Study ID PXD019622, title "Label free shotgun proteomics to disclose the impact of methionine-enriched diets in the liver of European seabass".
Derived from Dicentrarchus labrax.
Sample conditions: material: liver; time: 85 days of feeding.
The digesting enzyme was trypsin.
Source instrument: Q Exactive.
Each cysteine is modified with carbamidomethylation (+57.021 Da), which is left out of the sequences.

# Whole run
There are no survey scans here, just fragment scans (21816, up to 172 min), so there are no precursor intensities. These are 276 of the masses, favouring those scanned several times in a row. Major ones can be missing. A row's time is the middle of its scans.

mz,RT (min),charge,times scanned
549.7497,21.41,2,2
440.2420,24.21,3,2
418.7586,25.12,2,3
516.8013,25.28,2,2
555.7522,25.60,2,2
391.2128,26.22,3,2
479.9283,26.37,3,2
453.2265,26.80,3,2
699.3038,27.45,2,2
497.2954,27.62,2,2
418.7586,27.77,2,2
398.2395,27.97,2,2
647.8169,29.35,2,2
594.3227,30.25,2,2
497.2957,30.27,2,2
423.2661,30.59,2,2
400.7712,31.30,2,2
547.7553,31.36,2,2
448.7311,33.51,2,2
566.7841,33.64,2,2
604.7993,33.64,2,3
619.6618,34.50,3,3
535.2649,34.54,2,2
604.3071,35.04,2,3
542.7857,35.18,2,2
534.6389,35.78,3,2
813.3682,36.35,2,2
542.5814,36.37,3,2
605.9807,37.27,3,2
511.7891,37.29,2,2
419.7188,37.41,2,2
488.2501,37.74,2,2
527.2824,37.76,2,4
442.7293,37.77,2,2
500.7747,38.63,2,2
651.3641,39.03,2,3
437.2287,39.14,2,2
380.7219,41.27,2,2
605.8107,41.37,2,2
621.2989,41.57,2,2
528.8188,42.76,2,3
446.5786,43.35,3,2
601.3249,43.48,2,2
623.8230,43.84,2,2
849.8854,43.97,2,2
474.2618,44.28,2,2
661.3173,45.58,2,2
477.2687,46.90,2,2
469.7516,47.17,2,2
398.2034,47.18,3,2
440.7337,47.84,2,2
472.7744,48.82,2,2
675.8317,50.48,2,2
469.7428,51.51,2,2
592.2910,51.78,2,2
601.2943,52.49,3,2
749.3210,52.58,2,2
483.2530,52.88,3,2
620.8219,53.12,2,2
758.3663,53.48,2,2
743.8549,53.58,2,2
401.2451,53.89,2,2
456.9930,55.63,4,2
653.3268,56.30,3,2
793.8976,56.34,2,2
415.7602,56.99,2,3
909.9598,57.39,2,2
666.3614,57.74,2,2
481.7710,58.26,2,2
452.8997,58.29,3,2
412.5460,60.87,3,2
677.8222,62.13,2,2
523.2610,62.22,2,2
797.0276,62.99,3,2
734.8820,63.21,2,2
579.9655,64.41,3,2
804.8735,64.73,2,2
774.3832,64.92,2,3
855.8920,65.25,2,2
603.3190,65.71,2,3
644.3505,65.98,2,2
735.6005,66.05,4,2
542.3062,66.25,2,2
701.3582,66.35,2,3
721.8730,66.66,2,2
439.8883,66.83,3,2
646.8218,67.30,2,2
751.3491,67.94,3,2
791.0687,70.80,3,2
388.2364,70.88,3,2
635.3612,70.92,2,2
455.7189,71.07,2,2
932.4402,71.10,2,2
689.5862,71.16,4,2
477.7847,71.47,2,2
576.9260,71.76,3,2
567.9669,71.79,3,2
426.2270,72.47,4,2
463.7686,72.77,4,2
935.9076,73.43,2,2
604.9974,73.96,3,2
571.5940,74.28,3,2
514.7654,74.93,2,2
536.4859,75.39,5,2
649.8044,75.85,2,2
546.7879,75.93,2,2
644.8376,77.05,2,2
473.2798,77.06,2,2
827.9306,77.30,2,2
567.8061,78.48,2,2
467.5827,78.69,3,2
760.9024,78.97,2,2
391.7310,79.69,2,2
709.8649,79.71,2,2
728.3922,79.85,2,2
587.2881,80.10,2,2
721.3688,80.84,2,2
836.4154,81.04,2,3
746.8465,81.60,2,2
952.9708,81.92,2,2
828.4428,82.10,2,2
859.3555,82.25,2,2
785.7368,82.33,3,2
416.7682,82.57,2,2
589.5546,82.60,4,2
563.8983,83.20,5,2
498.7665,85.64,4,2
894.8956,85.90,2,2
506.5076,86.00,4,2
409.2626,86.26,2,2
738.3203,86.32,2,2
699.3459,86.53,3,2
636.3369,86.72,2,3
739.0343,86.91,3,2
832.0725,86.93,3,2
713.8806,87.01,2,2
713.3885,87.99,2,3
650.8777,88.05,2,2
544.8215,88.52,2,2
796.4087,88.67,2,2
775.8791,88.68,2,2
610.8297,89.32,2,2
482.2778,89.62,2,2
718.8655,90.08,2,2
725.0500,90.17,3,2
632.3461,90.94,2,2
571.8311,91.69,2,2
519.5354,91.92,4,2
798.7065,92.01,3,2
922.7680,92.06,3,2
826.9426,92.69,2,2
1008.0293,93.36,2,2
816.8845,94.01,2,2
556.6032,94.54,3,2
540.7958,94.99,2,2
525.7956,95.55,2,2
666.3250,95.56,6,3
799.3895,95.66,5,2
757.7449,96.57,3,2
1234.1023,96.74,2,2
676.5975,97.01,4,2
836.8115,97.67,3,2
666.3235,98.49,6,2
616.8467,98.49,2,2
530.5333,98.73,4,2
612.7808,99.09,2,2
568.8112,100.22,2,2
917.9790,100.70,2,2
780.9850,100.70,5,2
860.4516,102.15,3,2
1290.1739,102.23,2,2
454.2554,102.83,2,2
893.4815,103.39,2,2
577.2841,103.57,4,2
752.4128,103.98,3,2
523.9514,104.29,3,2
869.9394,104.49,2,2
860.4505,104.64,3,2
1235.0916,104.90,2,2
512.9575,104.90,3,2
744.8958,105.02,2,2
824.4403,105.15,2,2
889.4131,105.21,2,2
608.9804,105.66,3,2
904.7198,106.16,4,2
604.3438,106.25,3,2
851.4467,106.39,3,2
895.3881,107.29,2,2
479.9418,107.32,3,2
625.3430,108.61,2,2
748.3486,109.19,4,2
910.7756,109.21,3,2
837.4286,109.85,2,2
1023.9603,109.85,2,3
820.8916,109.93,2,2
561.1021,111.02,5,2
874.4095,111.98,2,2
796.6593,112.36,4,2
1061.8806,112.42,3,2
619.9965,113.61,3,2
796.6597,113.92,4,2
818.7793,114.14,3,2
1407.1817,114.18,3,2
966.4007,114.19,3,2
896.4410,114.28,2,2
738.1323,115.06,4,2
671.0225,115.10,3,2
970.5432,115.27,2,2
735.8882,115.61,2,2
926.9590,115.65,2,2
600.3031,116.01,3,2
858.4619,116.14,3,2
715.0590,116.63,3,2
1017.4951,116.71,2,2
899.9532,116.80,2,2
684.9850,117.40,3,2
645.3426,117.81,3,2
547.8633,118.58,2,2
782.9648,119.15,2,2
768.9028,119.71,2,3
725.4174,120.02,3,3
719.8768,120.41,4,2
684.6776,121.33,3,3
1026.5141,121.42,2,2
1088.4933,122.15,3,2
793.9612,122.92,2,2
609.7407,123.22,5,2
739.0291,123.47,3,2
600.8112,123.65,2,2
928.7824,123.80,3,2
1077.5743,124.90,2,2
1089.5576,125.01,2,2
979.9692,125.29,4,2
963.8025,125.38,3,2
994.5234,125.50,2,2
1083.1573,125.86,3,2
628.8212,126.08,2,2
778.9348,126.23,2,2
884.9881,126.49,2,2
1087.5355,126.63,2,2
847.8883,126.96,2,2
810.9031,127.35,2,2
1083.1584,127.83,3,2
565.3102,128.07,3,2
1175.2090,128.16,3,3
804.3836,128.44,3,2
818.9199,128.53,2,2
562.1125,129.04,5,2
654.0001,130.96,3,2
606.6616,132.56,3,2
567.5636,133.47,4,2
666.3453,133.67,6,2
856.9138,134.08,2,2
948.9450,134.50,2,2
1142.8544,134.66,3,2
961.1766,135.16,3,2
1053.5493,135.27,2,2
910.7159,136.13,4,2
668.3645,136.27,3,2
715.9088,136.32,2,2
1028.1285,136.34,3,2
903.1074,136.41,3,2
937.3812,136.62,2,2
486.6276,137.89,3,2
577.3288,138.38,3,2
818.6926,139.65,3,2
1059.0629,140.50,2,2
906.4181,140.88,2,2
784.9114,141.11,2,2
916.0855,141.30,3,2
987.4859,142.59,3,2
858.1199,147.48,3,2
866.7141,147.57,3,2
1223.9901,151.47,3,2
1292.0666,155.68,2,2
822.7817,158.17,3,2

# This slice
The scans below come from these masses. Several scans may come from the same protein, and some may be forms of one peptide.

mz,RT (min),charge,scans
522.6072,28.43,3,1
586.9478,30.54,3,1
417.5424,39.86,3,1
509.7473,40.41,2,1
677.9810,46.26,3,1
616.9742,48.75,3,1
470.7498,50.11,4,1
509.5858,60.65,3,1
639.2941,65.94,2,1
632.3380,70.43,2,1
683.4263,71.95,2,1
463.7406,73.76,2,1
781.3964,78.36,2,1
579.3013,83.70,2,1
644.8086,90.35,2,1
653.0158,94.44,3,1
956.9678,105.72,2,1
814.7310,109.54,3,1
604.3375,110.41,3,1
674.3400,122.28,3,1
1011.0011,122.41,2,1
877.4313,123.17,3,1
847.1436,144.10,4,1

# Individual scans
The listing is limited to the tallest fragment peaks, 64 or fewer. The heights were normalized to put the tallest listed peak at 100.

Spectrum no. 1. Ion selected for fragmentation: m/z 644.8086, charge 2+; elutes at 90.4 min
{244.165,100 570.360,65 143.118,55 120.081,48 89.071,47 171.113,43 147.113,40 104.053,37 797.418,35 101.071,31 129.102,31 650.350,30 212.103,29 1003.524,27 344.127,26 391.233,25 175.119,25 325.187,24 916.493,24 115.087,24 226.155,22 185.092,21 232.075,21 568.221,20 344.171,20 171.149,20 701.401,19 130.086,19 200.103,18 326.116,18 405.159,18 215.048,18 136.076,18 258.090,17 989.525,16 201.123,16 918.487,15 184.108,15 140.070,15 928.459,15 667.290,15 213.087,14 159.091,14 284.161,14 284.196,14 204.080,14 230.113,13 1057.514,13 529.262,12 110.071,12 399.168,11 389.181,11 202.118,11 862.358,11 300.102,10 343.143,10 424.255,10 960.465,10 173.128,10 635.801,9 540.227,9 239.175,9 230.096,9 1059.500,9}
Interpretation: QTMMFSATFPK
Confidence: 0.99
Next best: none
Marked peaks: [(101.071, "a1"), (104.053, "Imm-M"), (120.081, "Imm-F"), (129.102, "y1-H2O"), (130.086, "y1-NH3"), (147.113, "y1"), (202.118, "a2"), (212.103, "b2-H2O"), (213.087, "b2-NH3"), (226.155, "y2-H2O"), (230.113, "b2"), (244.165, "y2"), (343.143, "b3-H2O"), (344.127, "b3-NH3"), (391.233, "y3"), (635.801, "prec-H2O(2+)"), (650.350, "y6"), (797.418, "y7"), (928.459, "y8"), (1059.500, "y9")]

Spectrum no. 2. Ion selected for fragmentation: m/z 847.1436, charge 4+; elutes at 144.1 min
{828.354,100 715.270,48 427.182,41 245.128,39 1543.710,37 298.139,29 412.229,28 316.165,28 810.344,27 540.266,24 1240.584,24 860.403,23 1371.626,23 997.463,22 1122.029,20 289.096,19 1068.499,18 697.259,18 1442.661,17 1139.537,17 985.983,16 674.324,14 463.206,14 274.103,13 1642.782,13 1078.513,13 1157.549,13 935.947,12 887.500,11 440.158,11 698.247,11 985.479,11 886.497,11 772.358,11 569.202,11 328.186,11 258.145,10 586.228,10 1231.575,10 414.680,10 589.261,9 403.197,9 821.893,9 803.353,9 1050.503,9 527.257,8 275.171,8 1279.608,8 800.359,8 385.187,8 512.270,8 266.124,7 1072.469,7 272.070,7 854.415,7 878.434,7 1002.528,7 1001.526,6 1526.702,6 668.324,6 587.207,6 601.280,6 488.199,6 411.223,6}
Interpretation: QCPAEELPFASGEVDLVTAMTAAHWFDHQK
Confidence: 0.99
Next best: none
Marked peaks: [(245.128, "internal PF"), (258.145, "y2-NH3"), (266.124, "internal HQ"), (272.070, "b2-NH3"), (274.103, "internal SGE"), (275.171, "y2"), (289.096, "b2"), (298.139, "internal PAE"), (316.165, "internal PFA"), (328.186, "internal VDL"), (403.197, "internal PFAS"), (412.229, "y3"), (427.182, "internal PAEE"), (440.158, "b4-NH3"), (527.257, "y4"), (540.266, "internal PAEEL"), (569.202, "b5-NH3"), (586.228, "b5"), (589.261, "internal PFASGE"), (674.324, "y5"), (697.259, "b6-H2O"), (698.247, "b6-NH3"), (715.270, "b6"), (772.358, "y13(2+)"), (800.359, "a7"), (810.344, "b7-H2O"), (821.893, "y14(2+)"), (828.354, "b7"), (860.403, "y6"), (878.434, "y15(2+)"), (935.947, "y16(2+)"), (985.479, "y17(2+)"), (985.983, "y17(2+) M+1"), (997.463, "y7"), (1068.499, "y8"), (1072.469, "b9"), (1078.513, "y19(2+)"), (1122.029, "y20(2+)"), (1139.537, "y9"), (1157.549, "y21(2+)"), (1240.584, "y10"), (1279.608, "y23(2+)"), (1371.626, "y11"), (1442.661, "y12"), (1543.710, "y13"), (1642.782, "y14")]

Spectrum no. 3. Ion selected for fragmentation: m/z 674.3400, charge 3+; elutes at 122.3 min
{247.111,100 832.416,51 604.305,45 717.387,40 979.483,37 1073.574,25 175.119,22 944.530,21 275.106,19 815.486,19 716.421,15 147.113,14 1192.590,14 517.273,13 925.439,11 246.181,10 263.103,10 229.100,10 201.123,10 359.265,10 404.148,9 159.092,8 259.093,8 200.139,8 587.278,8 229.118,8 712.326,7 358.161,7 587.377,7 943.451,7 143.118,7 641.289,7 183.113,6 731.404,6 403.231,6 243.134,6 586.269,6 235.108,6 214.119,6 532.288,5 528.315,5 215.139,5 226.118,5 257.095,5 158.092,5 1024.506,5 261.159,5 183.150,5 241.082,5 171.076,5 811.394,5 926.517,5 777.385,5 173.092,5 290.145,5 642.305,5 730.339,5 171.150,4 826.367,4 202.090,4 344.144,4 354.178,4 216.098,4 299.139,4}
Interpretation: GTGGVDTAAVGGVFDISNLDR
Confidence: 0.90
Next best: none
Marked peaks: [(158.092, "y1-NH3"), (173.092, "internal TA"), (175.119, "y1"), (183.113, "internal IS-H2O"), (201.123, "internal IS"), (214.119, "internal GGV"), (216.098, "b3"), (229.118, "internal DI"), (235.108, "internal FD-CO"), (263.103, "internal FD"), (290.145, "y2"), (354.178, "b5-H2O"), (403.231, "y3"), (517.273, "y4"), (587.278, "y5-NH3"), (604.305, "y5"), (641.289, "b8-H2O"), (712.326, "b9-H2O"), (717.387, "y6"), (730.339, "b9"), (811.394, "b10-H2O"), (832.416, "y7"), (925.439, "b12-H2O"), (943.451, "b12"), (979.483, "y8"), (1024.506, "b13-H2O"), (1192.590, "y11")]

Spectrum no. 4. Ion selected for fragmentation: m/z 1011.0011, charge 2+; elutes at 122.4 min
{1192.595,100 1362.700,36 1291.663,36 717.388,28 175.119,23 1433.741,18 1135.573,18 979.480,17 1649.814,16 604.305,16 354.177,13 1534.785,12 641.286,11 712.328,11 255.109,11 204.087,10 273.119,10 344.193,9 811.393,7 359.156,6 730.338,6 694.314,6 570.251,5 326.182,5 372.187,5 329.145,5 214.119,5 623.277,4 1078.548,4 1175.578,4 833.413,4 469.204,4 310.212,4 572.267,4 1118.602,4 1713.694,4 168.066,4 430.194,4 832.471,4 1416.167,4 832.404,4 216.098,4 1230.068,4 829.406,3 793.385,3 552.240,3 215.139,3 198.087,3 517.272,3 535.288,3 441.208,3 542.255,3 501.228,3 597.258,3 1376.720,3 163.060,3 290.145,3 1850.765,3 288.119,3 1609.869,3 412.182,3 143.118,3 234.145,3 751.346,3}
Same neutral mass as scan 3, at another charge and at about the same time. Recurring here: that scan's b9, y1, y2, y4, y5, y6, y8 and y11.
Interpretation: GTGGVDTAAVGGVFDISNLDR
Confidence: 0.99
Next best: none
Marked peaks: [(175.119, "y1"), (198.087, "b3-H2O"), (214.119, "internal GGV"), (216.098, "b3"), (255.109, "b4-H2O"), (273.119, "b4"), (288.119, "internal DTA"), (290.145, "y2"), (329.145, "internal GGVD"), (344.193, "a5"), (354.177, "b5-H2O"), (359.156, "internal DTAA"), (372.187, "b5"), (430.194, "internal DISN"), (469.204, "b6-H2O"), (517.272, "y4"), (570.251, "b7-H2O"), (604.305, "y5"), (641.286, "b8-H2O"), (712.328, "b9-H2O"), (717.388, "y6"), (730.338, "b9"), (811.393, "b10-H2O"), (829.406, "b10"), (979.480, "y8"), (1078.548, "y9"), (1135.573, "y10"), (1175.578, "y11-NH3"), (1192.595, "y11"), (1291.663, "y12"), (1362.700, "y13"), (1433.741, "y14"), (1534.785, "y15"), (1649.814, "y16")]

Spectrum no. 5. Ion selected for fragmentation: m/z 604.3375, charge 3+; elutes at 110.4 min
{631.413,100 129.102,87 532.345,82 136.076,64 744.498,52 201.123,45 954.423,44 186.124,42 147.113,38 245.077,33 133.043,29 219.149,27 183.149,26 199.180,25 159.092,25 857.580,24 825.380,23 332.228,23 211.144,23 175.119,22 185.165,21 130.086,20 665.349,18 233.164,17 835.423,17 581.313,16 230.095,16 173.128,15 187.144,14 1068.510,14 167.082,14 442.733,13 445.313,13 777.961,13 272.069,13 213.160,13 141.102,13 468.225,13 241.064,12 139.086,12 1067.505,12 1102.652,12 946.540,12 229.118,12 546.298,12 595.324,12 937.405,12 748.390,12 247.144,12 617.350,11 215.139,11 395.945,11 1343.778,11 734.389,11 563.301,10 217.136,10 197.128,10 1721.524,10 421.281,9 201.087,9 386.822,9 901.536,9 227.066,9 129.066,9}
Interpretation: CPPLLEDELLVSIGKK
Confidence: 0.95
Next best: none
Marked peaks: [(129.102, "y1-H2O"), (130.086, "y1-NH3"), (133.043, "a1"), (147.113, "y1"), (230.095, "a2"), (332.228, "y3"), (421.281, "internal PPLL"), (445.313, "y4"), (468.225, "b4"), (532.345, "y5"), (563.301, "b5-H2O"), (581.313, "b5"), (631.413, "y6"), (665.349, "internal PPLLED"), (744.498, "y7"), (825.380, "b7"), (857.580, "y8"), (954.423, "b8"), (1067.505, "b9"), (1068.510, "b9 M+1"), (1343.778, "y12")]

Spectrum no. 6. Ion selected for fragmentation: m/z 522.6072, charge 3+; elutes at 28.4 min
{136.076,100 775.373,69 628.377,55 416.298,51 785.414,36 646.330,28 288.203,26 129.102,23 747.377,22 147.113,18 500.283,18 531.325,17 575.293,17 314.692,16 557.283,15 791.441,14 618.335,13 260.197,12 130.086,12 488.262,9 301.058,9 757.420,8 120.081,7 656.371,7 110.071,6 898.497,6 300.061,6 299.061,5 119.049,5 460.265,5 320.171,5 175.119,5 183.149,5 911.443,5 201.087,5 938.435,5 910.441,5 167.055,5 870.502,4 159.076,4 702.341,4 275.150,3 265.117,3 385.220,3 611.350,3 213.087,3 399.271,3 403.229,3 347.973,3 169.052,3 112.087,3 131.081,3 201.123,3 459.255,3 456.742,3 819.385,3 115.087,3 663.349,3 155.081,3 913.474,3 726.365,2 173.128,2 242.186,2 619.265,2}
Interpretation: RYPASAEYPDLRK
Confidence: 0.99
Next best: none
Marked peaks: [(112.087, "Imm-R-NH3"), (129.102, "y1-H2O"), (130.086, "y1-NH3"), (131.081, "internal AS-CO"), (136.076, "Imm-Y"), (147.113, "y1"), (159.076, "internal AS"), (201.087, "internal AE"), (213.087, "internal PD"), (314.692, "y5(2+)"), (320.171, "b2"), (385.220, "internal DLR"), (399.271, "y3-NH3"), (416.298, "y3"), (460.265, "a4"), (488.262, "b4"), (531.325, "y4"), (557.283, "b5-H2O"), (575.293, "b5"), (611.350, "y5-NH3"), (618.335, "a6"), (628.377, "y5"), (646.330, "b6"), (747.377, "a7"), (775.373, "b7"), (791.441, "y6"), (910.441, "a8"), (911.443, "a8 M+1"), (938.435, "b8")]

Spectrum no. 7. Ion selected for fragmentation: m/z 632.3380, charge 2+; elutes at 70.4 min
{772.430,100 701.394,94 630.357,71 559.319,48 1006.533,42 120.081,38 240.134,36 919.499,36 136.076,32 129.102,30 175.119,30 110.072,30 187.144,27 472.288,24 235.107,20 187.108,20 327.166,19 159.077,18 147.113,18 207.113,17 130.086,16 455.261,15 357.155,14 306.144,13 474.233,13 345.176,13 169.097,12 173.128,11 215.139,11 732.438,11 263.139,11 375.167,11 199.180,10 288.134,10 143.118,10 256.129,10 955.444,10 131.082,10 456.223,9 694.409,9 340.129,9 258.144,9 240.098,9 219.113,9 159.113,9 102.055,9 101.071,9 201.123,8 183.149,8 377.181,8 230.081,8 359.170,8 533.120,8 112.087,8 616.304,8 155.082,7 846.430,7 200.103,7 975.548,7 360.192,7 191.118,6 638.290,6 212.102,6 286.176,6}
Interpretation: ASVSFAAASPLSR
Confidence: 0.99
Next best: none
Marked peaks: [(112.087, "Imm-R-NH3"), (120.081, "Imm-F"), (131.082, "a2"), (159.077, "b2"), (159.113, "internal SV-CO"), (169.097, "internal SV-H2O"), (173.128, "internal LS-CO"), (175.119, "y1"), (187.108, "internal SV"), (191.118, "internal FA-CO"), (201.123, "internal LS"), (207.113, "internal SF-CO"), (219.113, "internal FA"), (235.107, "internal SF"), (240.134, "b3-H2O"), (256.129, "internal ASP"), (258.144, "b3"), (288.134, "internal SFA-H2O"), (306.144, "internal SFA"), (327.166, "b4-H2O"), (345.176, "b4"), (377.181, "internal SFAA"), (455.261, "y4-NH3"), (472.288, "y4"), (474.233, "b5-H2O"), (559.319, "y5"), (616.304, "b7-H2O"), (630.357, "y6"), (701.394, "y7"), (772.430, "y8"), (919.499, "y9"), (1006.533, "y10")]

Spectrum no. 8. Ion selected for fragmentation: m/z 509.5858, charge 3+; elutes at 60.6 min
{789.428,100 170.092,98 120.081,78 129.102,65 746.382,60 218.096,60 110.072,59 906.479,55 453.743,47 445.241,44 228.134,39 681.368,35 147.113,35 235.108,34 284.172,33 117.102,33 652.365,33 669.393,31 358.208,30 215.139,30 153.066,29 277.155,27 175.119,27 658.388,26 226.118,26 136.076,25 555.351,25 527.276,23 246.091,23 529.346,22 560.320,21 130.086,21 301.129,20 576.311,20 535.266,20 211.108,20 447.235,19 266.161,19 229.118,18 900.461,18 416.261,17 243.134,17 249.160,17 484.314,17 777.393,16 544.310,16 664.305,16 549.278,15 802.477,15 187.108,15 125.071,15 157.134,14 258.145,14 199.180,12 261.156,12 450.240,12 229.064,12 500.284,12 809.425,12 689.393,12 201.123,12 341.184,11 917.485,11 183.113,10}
Interpretation: NMLDFPQHVSPNK
Confidence: 0.99
Next best: none
Marked peaks: [(110.072, "Imm-H"), (120.081, "Imm-F"), (129.102, "y1-H2O"), (130.086, "y1-NH3"), (147.113, "y1"), (218.096, "a2"), (229.064, "b2-NH3"), (246.091, "b2"), (261.156, "y2"), (341.184, "y6(2+)"), (358.208, "y3"), (445.241, "y4"), (453.743, "y8(2+)"), (527.276, "y9(2+)"), (544.310, "y5"), (549.278, "internal PQHVS"), (681.368, "y6"), (809.425, "y7"), (906.479, "y8")]
Probable second peptide in the scan: KELIANLGEIYHK (3+, m/z 509.96): b2 258.145, y2 284.172, y3 447.235, b4 484.314, b5 555.351, y4 560.320, b6 669.393, y6 746.382

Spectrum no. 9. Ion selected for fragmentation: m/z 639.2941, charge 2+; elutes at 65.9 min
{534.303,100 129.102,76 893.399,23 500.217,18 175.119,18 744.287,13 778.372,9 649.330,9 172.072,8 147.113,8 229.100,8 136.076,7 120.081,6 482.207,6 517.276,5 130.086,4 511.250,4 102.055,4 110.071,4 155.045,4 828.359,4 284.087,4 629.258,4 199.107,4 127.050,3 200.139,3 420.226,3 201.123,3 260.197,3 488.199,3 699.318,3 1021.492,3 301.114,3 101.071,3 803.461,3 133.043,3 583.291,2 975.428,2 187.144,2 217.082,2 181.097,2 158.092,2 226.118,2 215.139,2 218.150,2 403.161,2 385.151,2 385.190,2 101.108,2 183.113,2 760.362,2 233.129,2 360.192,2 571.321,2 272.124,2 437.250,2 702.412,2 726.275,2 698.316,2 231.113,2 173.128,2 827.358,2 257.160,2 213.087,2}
Interpretation: no confident match

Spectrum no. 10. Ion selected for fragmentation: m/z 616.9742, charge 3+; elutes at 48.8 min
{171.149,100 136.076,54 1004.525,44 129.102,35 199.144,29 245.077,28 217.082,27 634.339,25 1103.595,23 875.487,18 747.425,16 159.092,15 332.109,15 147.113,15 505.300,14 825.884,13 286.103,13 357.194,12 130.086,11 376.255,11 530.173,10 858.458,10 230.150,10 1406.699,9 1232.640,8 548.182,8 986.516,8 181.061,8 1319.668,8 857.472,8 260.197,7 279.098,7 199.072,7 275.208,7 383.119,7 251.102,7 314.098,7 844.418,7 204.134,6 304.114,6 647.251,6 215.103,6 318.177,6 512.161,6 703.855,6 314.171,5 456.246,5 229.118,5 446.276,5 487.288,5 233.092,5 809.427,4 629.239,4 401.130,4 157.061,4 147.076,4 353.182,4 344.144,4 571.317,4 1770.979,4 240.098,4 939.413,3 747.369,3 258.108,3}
Interpretation: VVDESSEVEQIEETKK
Confidence: 0.99
Next best: none
Marked peaks: [(129.102, "y1-H2O"), (130.086, "y1-NH3"), (147.113, "y1"), (171.149, "a2"), (199.072, "internal ES-H2O"), (199.144, "b2"), (215.103, "internal VD"), (217.082, "internal ES"), (229.118, "internal EV"), (230.150, "internal TK"), (240.098, "internal EQ-H2O"), (245.077, "internal DE"), (258.108, "internal EQ"), (275.208, "y2"), (286.103, "internal ESS-H2O"), (304.114, "internal ESS"), (314.098, "internal DES-H2O"), (314.171, "b3"), (332.109, "internal DES"), (344.144, "internal VDE"), (376.255, "y3"), (487.288, "y4-H2O"), (505.300, "y4"), (634.339, "y5"), (703.855, "y12(2+)"), (747.425, "y6"), (825.884, "y14(2+)"), (857.472, "y7-H2O"), (858.458, "y7-NH3"), (875.487, "y7"), (986.516, "y8-H2O"), (1004.525, "y8"), (1103.595, "y9"), (1232.640, "y10"), (1319.668, "y11"), (1406.699, "y12")]

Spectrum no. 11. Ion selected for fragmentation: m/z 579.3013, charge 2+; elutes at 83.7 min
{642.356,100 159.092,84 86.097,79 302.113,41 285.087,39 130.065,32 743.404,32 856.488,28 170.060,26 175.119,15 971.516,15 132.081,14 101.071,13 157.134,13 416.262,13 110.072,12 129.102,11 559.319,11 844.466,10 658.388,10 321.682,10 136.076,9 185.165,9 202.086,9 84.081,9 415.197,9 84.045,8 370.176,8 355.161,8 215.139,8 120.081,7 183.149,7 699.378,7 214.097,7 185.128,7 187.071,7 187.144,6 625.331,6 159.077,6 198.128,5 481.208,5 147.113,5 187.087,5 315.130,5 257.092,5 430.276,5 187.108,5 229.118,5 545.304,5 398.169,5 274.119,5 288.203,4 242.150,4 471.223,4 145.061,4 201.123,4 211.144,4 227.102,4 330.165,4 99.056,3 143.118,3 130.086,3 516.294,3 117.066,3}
Interpretation: WDLTPEQIR
Confidence: 0.99
Next best: none
Marked peaks: [(84.045, "Imm-E-H2O"), (86.097, "Imm-L/I"), (101.071, "Imm-Q"), (159.092, "Imm-W"), (175.119, "y1"), (187.144, "internal LT-CO"), (201.123, "internal DL-CO"), (215.139, "internal LT"), (227.102, "internal PE"), (229.118, "internal DL"), (242.150, "internal QI"), (274.119, "a2"), (288.203, "y2"), (302.113, "b2"), (321.682, "y5(2+)"), (330.165, "internal DLT"), (355.161, "internal PEQ"), (415.197, "b3"), (416.262, "y3"), (545.304, "y4"), (625.331, "y5-NH3"), (642.356, "y5"), (743.404, "y6"), (856.488, "y7"), (971.516, "y8")]

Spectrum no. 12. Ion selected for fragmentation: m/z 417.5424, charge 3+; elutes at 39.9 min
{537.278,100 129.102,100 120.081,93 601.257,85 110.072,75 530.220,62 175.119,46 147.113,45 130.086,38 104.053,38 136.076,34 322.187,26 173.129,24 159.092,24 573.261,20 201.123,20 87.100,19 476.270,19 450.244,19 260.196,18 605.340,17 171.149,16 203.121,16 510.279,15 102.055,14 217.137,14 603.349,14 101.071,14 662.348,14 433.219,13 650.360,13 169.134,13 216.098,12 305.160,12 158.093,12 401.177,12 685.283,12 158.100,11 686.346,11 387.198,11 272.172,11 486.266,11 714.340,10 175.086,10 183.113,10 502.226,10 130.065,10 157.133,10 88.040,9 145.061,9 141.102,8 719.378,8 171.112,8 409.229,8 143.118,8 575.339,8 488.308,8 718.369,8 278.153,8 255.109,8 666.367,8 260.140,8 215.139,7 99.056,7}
Interpretation: DREEALSQFR
Confidence: 0.99
Next best: none
Marked peaks: [(88.040, "a1"), (101.071, "Imm-Q"), (102.055, "Imm-E"), (120.081, "Imm-F"), (158.093, "y1-NH3"), (175.119, "y1"), (255.109, "b2-NH3"), (260.140, "y4-H2O(2+)"), (305.160, "y2-NH3"), (322.187, "y2"), (401.177, "b3"), (433.219, "y3-NH3"), (450.244, "y3"), (502.226, "a4"), (530.220, "b4"), (537.278, "y4"), (573.261, "a5"), (601.257, "b5"), (650.360, "y5"), (686.346, "a6"), (714.340, "b6")]

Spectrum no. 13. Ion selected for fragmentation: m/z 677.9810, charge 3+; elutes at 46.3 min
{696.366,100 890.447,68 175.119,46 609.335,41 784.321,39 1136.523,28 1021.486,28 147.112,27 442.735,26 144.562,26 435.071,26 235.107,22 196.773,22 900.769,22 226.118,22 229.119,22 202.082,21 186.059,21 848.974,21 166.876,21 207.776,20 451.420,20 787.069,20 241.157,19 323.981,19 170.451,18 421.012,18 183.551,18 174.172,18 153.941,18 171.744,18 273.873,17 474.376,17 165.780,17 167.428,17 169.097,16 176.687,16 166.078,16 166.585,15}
Interpretation: NSSHGSVDINMGHSSFISR
Confidence: 0.90
Next best: none
Marked peaks: [(175.119, "y1"), (202.082, "b2"), (609.335, "y5"), (696.366, "y6"), (784.321, "b8"), (890.447, "y8"), (1021.486, "y9")]

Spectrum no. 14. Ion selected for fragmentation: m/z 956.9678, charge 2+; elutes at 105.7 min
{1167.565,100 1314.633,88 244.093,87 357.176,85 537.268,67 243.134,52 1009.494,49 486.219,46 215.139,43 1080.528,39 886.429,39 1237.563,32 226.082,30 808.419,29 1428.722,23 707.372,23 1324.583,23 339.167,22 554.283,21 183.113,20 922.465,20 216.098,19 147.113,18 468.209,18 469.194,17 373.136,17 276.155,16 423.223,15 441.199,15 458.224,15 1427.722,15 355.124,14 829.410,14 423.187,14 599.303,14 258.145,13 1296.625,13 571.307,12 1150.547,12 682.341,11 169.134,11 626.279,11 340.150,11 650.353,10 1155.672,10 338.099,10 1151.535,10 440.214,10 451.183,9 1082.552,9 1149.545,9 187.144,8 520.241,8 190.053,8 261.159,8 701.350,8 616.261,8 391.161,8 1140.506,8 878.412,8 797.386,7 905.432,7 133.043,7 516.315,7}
Interpretation: LENELFSASNTGINFEK
Confidence: 0.99
Next best: none
Marked peaks: [(147.113, "y1"), (215.139, "a2"), (216.098, "internal NT"), (226.082, "internal EN-H2O"), (243.134, "b2"), (244.093, "internal EN"), (258.145, "y2-H2O"), (261.159, "internal LF"), (276.155, "y2"), (339.167, "b3-H2O"), (340.150, "b3-NH3"), (355.124, "internal ENE-H2O"), (357.176, "b3"), (373.136, "internal ENE"), (391.161, "internal NFE"), (423.223, "y3"), (458.224, "a4"), (468.209, "b4-H2O"), (469.194, "b4-NH3"), (486.219, "b4"), (520.241, "y4-NH3"), (537.268, "y4"), (571.307, "a5"), (599.303, "b5"), (650.353, "y5"), (707.372, "y6"), (808.419, "y7"), (886.429, "b8-H2O"), (905.432, "y8-NH3"), (922.465, "y8"), (1009.494, "y9"), (1080.528, "y10"), (1149.545, "y11-H2O"), (1150.547, "y11-NH3"), (1167.565, "y11"), (1296.625, "y12-H2O"), (1314.633, "y12"), (1427.722, "y13"), (1428.722, "y13 M+1")]

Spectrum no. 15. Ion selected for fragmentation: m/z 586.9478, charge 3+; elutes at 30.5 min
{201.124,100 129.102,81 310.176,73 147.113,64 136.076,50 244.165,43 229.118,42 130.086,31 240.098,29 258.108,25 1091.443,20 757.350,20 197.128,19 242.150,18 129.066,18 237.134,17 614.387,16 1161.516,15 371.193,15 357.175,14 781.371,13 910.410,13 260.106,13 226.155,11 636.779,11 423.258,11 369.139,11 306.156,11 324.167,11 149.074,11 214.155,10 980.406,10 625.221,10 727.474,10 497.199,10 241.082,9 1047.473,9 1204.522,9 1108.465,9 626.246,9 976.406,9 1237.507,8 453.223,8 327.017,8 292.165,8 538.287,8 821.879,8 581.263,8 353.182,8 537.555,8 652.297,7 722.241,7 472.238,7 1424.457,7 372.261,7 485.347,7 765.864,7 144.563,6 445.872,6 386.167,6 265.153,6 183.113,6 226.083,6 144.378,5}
Interpretation: VEQLQNHENEDIYK
Confidence: 0.99
Next best: none
Marked peaks: [(129.102, "y1-H2O"), (130.086, "y1-NH3"), (136.076, "Imm-Y"), (147.113, "y1"), (201.124, "a2"), (214.155, "internal QL-CO"), (229.118, "b2"), (240.098, "internal EQ-H2O"), (242.150, "internal QL"), (258.108, "internal EQ"), (292.165, "y2-H2O"), (310.176, "y2"), (353.182, "internal EQL-H2O"), (357.175, "b3"), (371.193, "internal EQL"), (423.258, "y3"), (538.287, "y4"), (581.263, "y9(2+)"), (636.779, "y10-NH3(2+)"), (757.350, "y12-NH3(2+)"), (765.864, "y12(2+)"), (781.371, "y6"), (910.410, "y7"), (1047.473, "y8"), (1161.516, "y9"), (1204.522, "b10-NH3")]

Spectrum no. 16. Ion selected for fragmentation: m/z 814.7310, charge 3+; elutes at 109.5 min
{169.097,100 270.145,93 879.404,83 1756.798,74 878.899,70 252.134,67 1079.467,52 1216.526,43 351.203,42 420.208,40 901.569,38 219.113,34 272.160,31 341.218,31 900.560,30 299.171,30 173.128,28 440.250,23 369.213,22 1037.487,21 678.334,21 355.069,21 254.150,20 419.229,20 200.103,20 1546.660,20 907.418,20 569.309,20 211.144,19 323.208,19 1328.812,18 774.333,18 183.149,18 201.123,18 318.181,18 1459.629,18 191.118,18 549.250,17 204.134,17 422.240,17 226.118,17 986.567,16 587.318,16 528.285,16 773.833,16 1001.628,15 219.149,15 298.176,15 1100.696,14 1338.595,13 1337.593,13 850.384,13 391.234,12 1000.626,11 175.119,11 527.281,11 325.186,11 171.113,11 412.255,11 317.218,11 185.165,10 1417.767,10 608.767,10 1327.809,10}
Interpretation: no peptide assigned

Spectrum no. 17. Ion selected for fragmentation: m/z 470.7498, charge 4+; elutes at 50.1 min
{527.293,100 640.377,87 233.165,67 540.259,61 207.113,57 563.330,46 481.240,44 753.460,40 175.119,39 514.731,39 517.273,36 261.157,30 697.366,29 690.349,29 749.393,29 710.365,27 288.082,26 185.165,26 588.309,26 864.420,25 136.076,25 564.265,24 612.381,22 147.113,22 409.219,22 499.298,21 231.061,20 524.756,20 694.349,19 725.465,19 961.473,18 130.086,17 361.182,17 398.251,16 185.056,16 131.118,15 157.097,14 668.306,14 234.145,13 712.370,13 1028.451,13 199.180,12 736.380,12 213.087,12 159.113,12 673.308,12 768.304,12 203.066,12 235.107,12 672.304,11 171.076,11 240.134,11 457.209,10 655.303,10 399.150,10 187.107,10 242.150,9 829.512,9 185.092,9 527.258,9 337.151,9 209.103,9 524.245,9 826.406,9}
Interpretation: RGLAELLVGGSHYHENK
Confidence: 0.99
Next best: none
Marked peaks: [(130.086, "y1-NH3"), (136.076, "Imm-Y"), (147.113, "y1"), (242.150, "internal GLA"), (261.157, "y2"), (337.151, "y5-NH3(2+)"), (398.251, "b4"), (499.298, "a5"), (514.731, "y9(2+)"), (527.258, "y4"), (527.293, "b5"), (564.265, "y10(2+)"), (612.381, "a6"), (640.377, "b6"), (672.304, "y5-H2O"), (725.465, "a7"), (753.460, "b7"), (1028.451, "y9")]
Probable second peptide in the scan: FLVSPDGEPYKR (3+, m/z 469.91): y1 175.119, y4 563.330, y6 749.393, y7 864.420, y8 961.473

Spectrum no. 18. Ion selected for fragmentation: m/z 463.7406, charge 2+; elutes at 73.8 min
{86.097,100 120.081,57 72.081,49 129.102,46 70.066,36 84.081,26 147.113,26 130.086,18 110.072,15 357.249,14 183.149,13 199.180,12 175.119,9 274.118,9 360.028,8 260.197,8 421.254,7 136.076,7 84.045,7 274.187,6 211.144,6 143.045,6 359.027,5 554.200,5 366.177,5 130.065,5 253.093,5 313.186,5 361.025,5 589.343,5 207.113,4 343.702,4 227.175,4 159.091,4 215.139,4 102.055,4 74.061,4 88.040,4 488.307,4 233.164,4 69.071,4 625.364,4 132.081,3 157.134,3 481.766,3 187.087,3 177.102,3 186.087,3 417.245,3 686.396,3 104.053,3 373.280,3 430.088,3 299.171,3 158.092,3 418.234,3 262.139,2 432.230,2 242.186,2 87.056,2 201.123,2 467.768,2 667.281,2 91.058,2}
Interpretation: DWHDILK
Confidence: 0.99
Next best: none
Marked peaks: [(84.081, "Imm-K-NH3"), (86.097, "Imm-L/I"), (88.040, "a1"), (110.072, "Imm-H"), (129.102, "y1-H2O"), (130.086, "y1-NH3"), (147.113, "y1"), (159.091, "Imm-W"), (242.186, "y2-H2O"), (260.197, "y2"), (274.118, "a2"), (313.186, "y5(2+)"), (366.177, "internal HDI"), (373.280, "y3"), (488.307, "y4"), (554.200, "b4"), (625.364, "y5"), (667.281, "b5")]

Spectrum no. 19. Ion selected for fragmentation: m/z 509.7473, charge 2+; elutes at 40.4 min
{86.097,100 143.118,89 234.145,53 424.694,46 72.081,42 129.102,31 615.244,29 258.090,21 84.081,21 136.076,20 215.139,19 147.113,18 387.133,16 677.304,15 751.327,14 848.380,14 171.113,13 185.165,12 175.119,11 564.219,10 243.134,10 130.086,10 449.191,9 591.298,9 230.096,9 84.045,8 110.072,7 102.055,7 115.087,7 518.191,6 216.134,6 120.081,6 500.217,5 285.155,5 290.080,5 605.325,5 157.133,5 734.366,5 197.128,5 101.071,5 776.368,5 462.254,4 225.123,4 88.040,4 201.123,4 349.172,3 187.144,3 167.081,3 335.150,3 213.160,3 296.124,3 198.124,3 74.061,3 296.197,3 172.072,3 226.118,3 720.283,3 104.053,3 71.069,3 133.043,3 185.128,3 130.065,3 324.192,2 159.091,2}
Interpretation: GLPCELDSK
Confidence: 0.99
Next best: none
Marked peaks: [(84.045, "Imm-E-H2O"), (84.081, "Imm-K-NH3"), (86.097, "Imm-L/I"), (88.040, "Imm-D"), (102.055, "Imm-E"), (129.102, "y1-H2O"), (130.086, "y1-NH3"), (133.043, "Imm-C(cam)"), (143.118, "a2"), (147.113, "y1"), (171.113, "b2"), (215.139, "internal EL-CO"), (216.134, "y2-H2O"), (225.123, "internal EL-H2O"), (230.096, "internal PC-CO"), (234.145, "y2"), (243.134, "internal EL"), (258.090, "internal PC"), (290.080, "internal CE"), (349.172, "y3"), (387.133, "internal PCE"), (424.694, "y7(2+)"), (462.254, "y4"), (500.217, "internal LPCE"), (518.191, "internal CELD"), (591.298, "y5"), (615.244, "internal PCELD"), (751.327, "y6"), (848.380, "y7")]

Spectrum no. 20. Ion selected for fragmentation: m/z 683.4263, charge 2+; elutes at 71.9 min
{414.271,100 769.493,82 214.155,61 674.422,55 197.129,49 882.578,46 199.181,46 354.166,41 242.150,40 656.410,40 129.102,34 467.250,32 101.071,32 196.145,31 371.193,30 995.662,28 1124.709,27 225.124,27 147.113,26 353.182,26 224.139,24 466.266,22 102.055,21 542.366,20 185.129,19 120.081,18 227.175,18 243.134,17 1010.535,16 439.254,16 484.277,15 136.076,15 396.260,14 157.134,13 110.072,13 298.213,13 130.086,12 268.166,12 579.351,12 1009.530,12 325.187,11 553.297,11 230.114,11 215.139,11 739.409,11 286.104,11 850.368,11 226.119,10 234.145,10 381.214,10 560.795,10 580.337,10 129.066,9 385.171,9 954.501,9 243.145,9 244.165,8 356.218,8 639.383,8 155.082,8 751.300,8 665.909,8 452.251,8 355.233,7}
Interpretation: QLELLLNKPGLK
Confidence: 0.50
Next best: QLELILNKPGLK (0.50)
Marked peaks (best match): [(101.071, "a1"), (102.055, "Imm-E"), (129.102, "y1-H2O"), (130.086, "y1-NH3"), (147.113, "y1"), (155.082, "internal PG"), (199.181, "internal LL-CO"), (214.155, "a2"), (215.139, "internal LE-CO"), (224.139, "b2-H2O"), (225.124, "b2-NH3"), (227.175, "internal LL"), (242.150, "b2"), (243.134, "internal LE"), (243.145, "internal NK"), (268.166, "internal PGL"), (353.182, "b3-H2O"), (354.166, "b3-NH3"), (356.218, "internal LEL"), (371.193, "b3"), (396.260, "y4-H2O"), (414.271, "y4"), (466.266, "b4-H2O"), (467.250, "b4-NH3"), (484.277, "b4"), (542.366, "y5"), (579.351, "b5-H2O"), (580.337, "b5-NH3"), (639.383, "y6-NH3"), (656.410, "y6"), (674.422, "prec-H2O(2+)"), (769.493, "y7"), (882.578, "y8"), (995.662, "y9"), (1124.709, "y10")]

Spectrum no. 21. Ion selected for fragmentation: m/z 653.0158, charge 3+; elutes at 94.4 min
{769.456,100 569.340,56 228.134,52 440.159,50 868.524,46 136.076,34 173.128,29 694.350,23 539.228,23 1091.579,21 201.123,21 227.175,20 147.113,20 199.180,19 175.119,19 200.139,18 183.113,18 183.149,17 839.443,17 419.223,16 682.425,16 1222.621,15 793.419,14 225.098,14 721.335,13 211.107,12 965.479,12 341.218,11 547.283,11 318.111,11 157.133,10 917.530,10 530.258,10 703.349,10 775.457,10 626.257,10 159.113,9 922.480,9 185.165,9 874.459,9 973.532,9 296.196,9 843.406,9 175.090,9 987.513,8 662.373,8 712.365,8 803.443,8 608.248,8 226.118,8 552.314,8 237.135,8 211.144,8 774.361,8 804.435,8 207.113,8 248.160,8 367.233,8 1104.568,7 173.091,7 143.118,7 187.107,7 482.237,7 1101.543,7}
Interpretation: INLAVSHMGLQVFQGNTK
Confidence: 0.99
Next best: none
Marked peaks: [(147.113, "y1"), (173.091, "y3-NH3(2+)"), (200.139, "a2"), (211.107, "b2-NH3"), (228.134, "b2"), (248.160, "y2"), (341.218, "b3"), (419.223, "y4"), (530.258, "y5-NH3"), (547.283, "y5"), (694.350, "y6"), (793.419, "y7"), (922.480, "y17(2+)"), (1091.579, "y10"), (1222.621, "y11")]

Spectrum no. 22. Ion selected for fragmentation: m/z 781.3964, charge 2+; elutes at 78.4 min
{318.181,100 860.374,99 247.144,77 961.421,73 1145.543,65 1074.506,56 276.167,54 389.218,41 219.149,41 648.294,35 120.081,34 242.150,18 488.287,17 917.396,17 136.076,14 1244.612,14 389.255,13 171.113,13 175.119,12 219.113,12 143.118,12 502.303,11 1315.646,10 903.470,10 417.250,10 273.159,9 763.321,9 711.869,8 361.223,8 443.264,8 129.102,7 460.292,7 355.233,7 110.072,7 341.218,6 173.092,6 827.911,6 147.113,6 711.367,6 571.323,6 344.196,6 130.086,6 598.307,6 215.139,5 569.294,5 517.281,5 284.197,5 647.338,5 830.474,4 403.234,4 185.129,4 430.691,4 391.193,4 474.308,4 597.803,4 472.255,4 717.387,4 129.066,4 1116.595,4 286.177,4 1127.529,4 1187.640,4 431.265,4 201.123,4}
Interpretation: VFAVAITPDQEDTR
Confidence: 0.99
Next best: none
Marked peaks: [(120.081, "Imm-F"), (143.118, "internal AV-CO"), (171.113, "internal AV"), (175.119, "y1"), (185.129, "internal AI"), (215.139, "internal IT"), (219.113, "internal FA"), (219.149, "a2"), (242.150, "internal AVA"), (247.144, "b2"), (276.167, "y2"), (284.197, "internal VAI"), (286.177, "internal AIT"), (318.181, "b3"), (355.233, "internal AVAI"), (389.218, "internal FAVA"), (389.255, "a4"), (391.193, "y3"), (417.250, "b4"), (430.691, "y7(2+)"), (460.292, "a5"), (488.287, "b5"), (648.294, "y5"), (763.321, "y6"), (860.374, "y7"), (961.421, "y8"), (1074.506, "y9"), (1127.529, "y10-H2O"), (1145.543, "y10"), (1244.612, "y11"), (1315.646, "y12")]

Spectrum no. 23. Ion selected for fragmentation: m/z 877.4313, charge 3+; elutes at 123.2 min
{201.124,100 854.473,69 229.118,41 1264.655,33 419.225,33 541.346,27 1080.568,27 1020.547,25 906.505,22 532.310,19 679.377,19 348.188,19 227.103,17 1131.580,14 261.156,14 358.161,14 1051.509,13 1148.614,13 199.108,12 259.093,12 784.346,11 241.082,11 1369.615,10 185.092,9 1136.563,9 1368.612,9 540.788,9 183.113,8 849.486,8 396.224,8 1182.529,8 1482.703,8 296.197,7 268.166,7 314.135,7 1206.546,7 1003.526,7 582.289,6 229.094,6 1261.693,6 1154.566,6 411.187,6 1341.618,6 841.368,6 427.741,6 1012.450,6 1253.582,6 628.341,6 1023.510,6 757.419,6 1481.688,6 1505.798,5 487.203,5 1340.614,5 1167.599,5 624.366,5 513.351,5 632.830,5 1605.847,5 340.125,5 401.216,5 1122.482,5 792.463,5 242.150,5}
Interpretation: none found
Part of the spectrum fits: LSIPGLQGESDGPLPSPEPSEPGLVR (3+, m/z 876.79): b2 201.124, y5 541.346, y7 757.419, y8 854.473, y10 1080.568, b12 1154.566, y11 1167.599, y12 1264.655

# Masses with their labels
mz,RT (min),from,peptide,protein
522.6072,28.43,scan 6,RYPASAEYPDLRK,ckmt1
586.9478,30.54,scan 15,VEQLQNHENEDIYK,Importin subunit alpha (A0A8P4G1M5)
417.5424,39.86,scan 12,DREEALSQFR,a variant or close relative of ddx3xa
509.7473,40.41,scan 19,GLPCELDSK,UDP-glucuronosyltransferase (A0A8C4HYC9)
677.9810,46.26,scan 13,NSSHGSVDINMGHSSFISR,foxk1
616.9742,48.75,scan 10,VVDESSEVEQIEETKK,si:ch211-243g18.2
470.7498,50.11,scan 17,RGLAELLVGGSHYHENK,col6a1
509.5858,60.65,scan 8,NMLDFPQHVSPNK,thop1
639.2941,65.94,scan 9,not assigned,-
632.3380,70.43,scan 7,ASVSFAAASPLSR,si:ch211-243g18.2
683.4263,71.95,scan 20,QLELLLNKPGLK (I or L uncertain),NADP-dependent oxidoreductase domain-containing protein (A0A8C4NWF5)
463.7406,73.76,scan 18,DWHDILK,sec31a
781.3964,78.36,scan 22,VFAVAITPDQEDTR,col6a1
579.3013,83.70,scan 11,WDLTPEQIR,thop1
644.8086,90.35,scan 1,QTMMFSATFPK,ddx3xa
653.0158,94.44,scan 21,INLAVSHMGLQVFQGNTK,"FERM, ARHGEF and pleckstrin domain-containing protein 2 (A0A8C4I9Y5)"
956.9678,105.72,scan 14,LENELFSASNTGINFEK,ddx3xa
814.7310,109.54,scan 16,not assigned,-
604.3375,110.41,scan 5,CPPLLEDELLVSIGKK,NADP-dependent oxidoreductase domain-containing protein (A0A8C4NWF5)
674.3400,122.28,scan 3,GTGGVDTAAVGGVFDISNLDR,ckmt1
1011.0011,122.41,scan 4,GTGGVDTAAVGGVFDISNLDR,ckmt1
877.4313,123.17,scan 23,not assigned,-
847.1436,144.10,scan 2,QCPAEELPFASGEVDLVTAMTAAHWFDHQK,Si:ch211-93g23.2 (A0A8C4IUB3)

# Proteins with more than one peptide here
- Scans 1, 12 and 14: 3 peptides of RNA helicase (ddx3xa, A0A8C4H6T9) or of its close relatives.
- Scans 3, 4 and 6: 2 peptides of Creatine kinase U-type, mitochondrial (ckmt1, A0A8C4DUQ3). These scans cover residues 79-91 and 387-407 of its 449 residues.
- Scans 5 and 20: 2 peptides of NADP-dependent oxidoreductase domain-containing protein (LOC127353522, A0A8C4NWF5). These scans cover residues 175-186 and 235-250 of its 341 residues.
- Scans 7 and 10: 2 peptides of Si:ch211-243g18.2 (si:ch211-243g18.2, A0A8C4I6J9). These scans cover residues 33-45 and 413-428 of its 428 residues.
- Scans 8 and 11: 2 peptides of Thimet oligopeptidase (thop1, A0A8C4EC02). These scans cover residues 59-67 and 113-125 of its 721 residues.
- Scans 17 and 22: 2 peptides of VWFA domain-containing protein (col6a1, A0A8P4GLQ6). These scans cover residues 131-147 and 182-195 of its 1009 residues.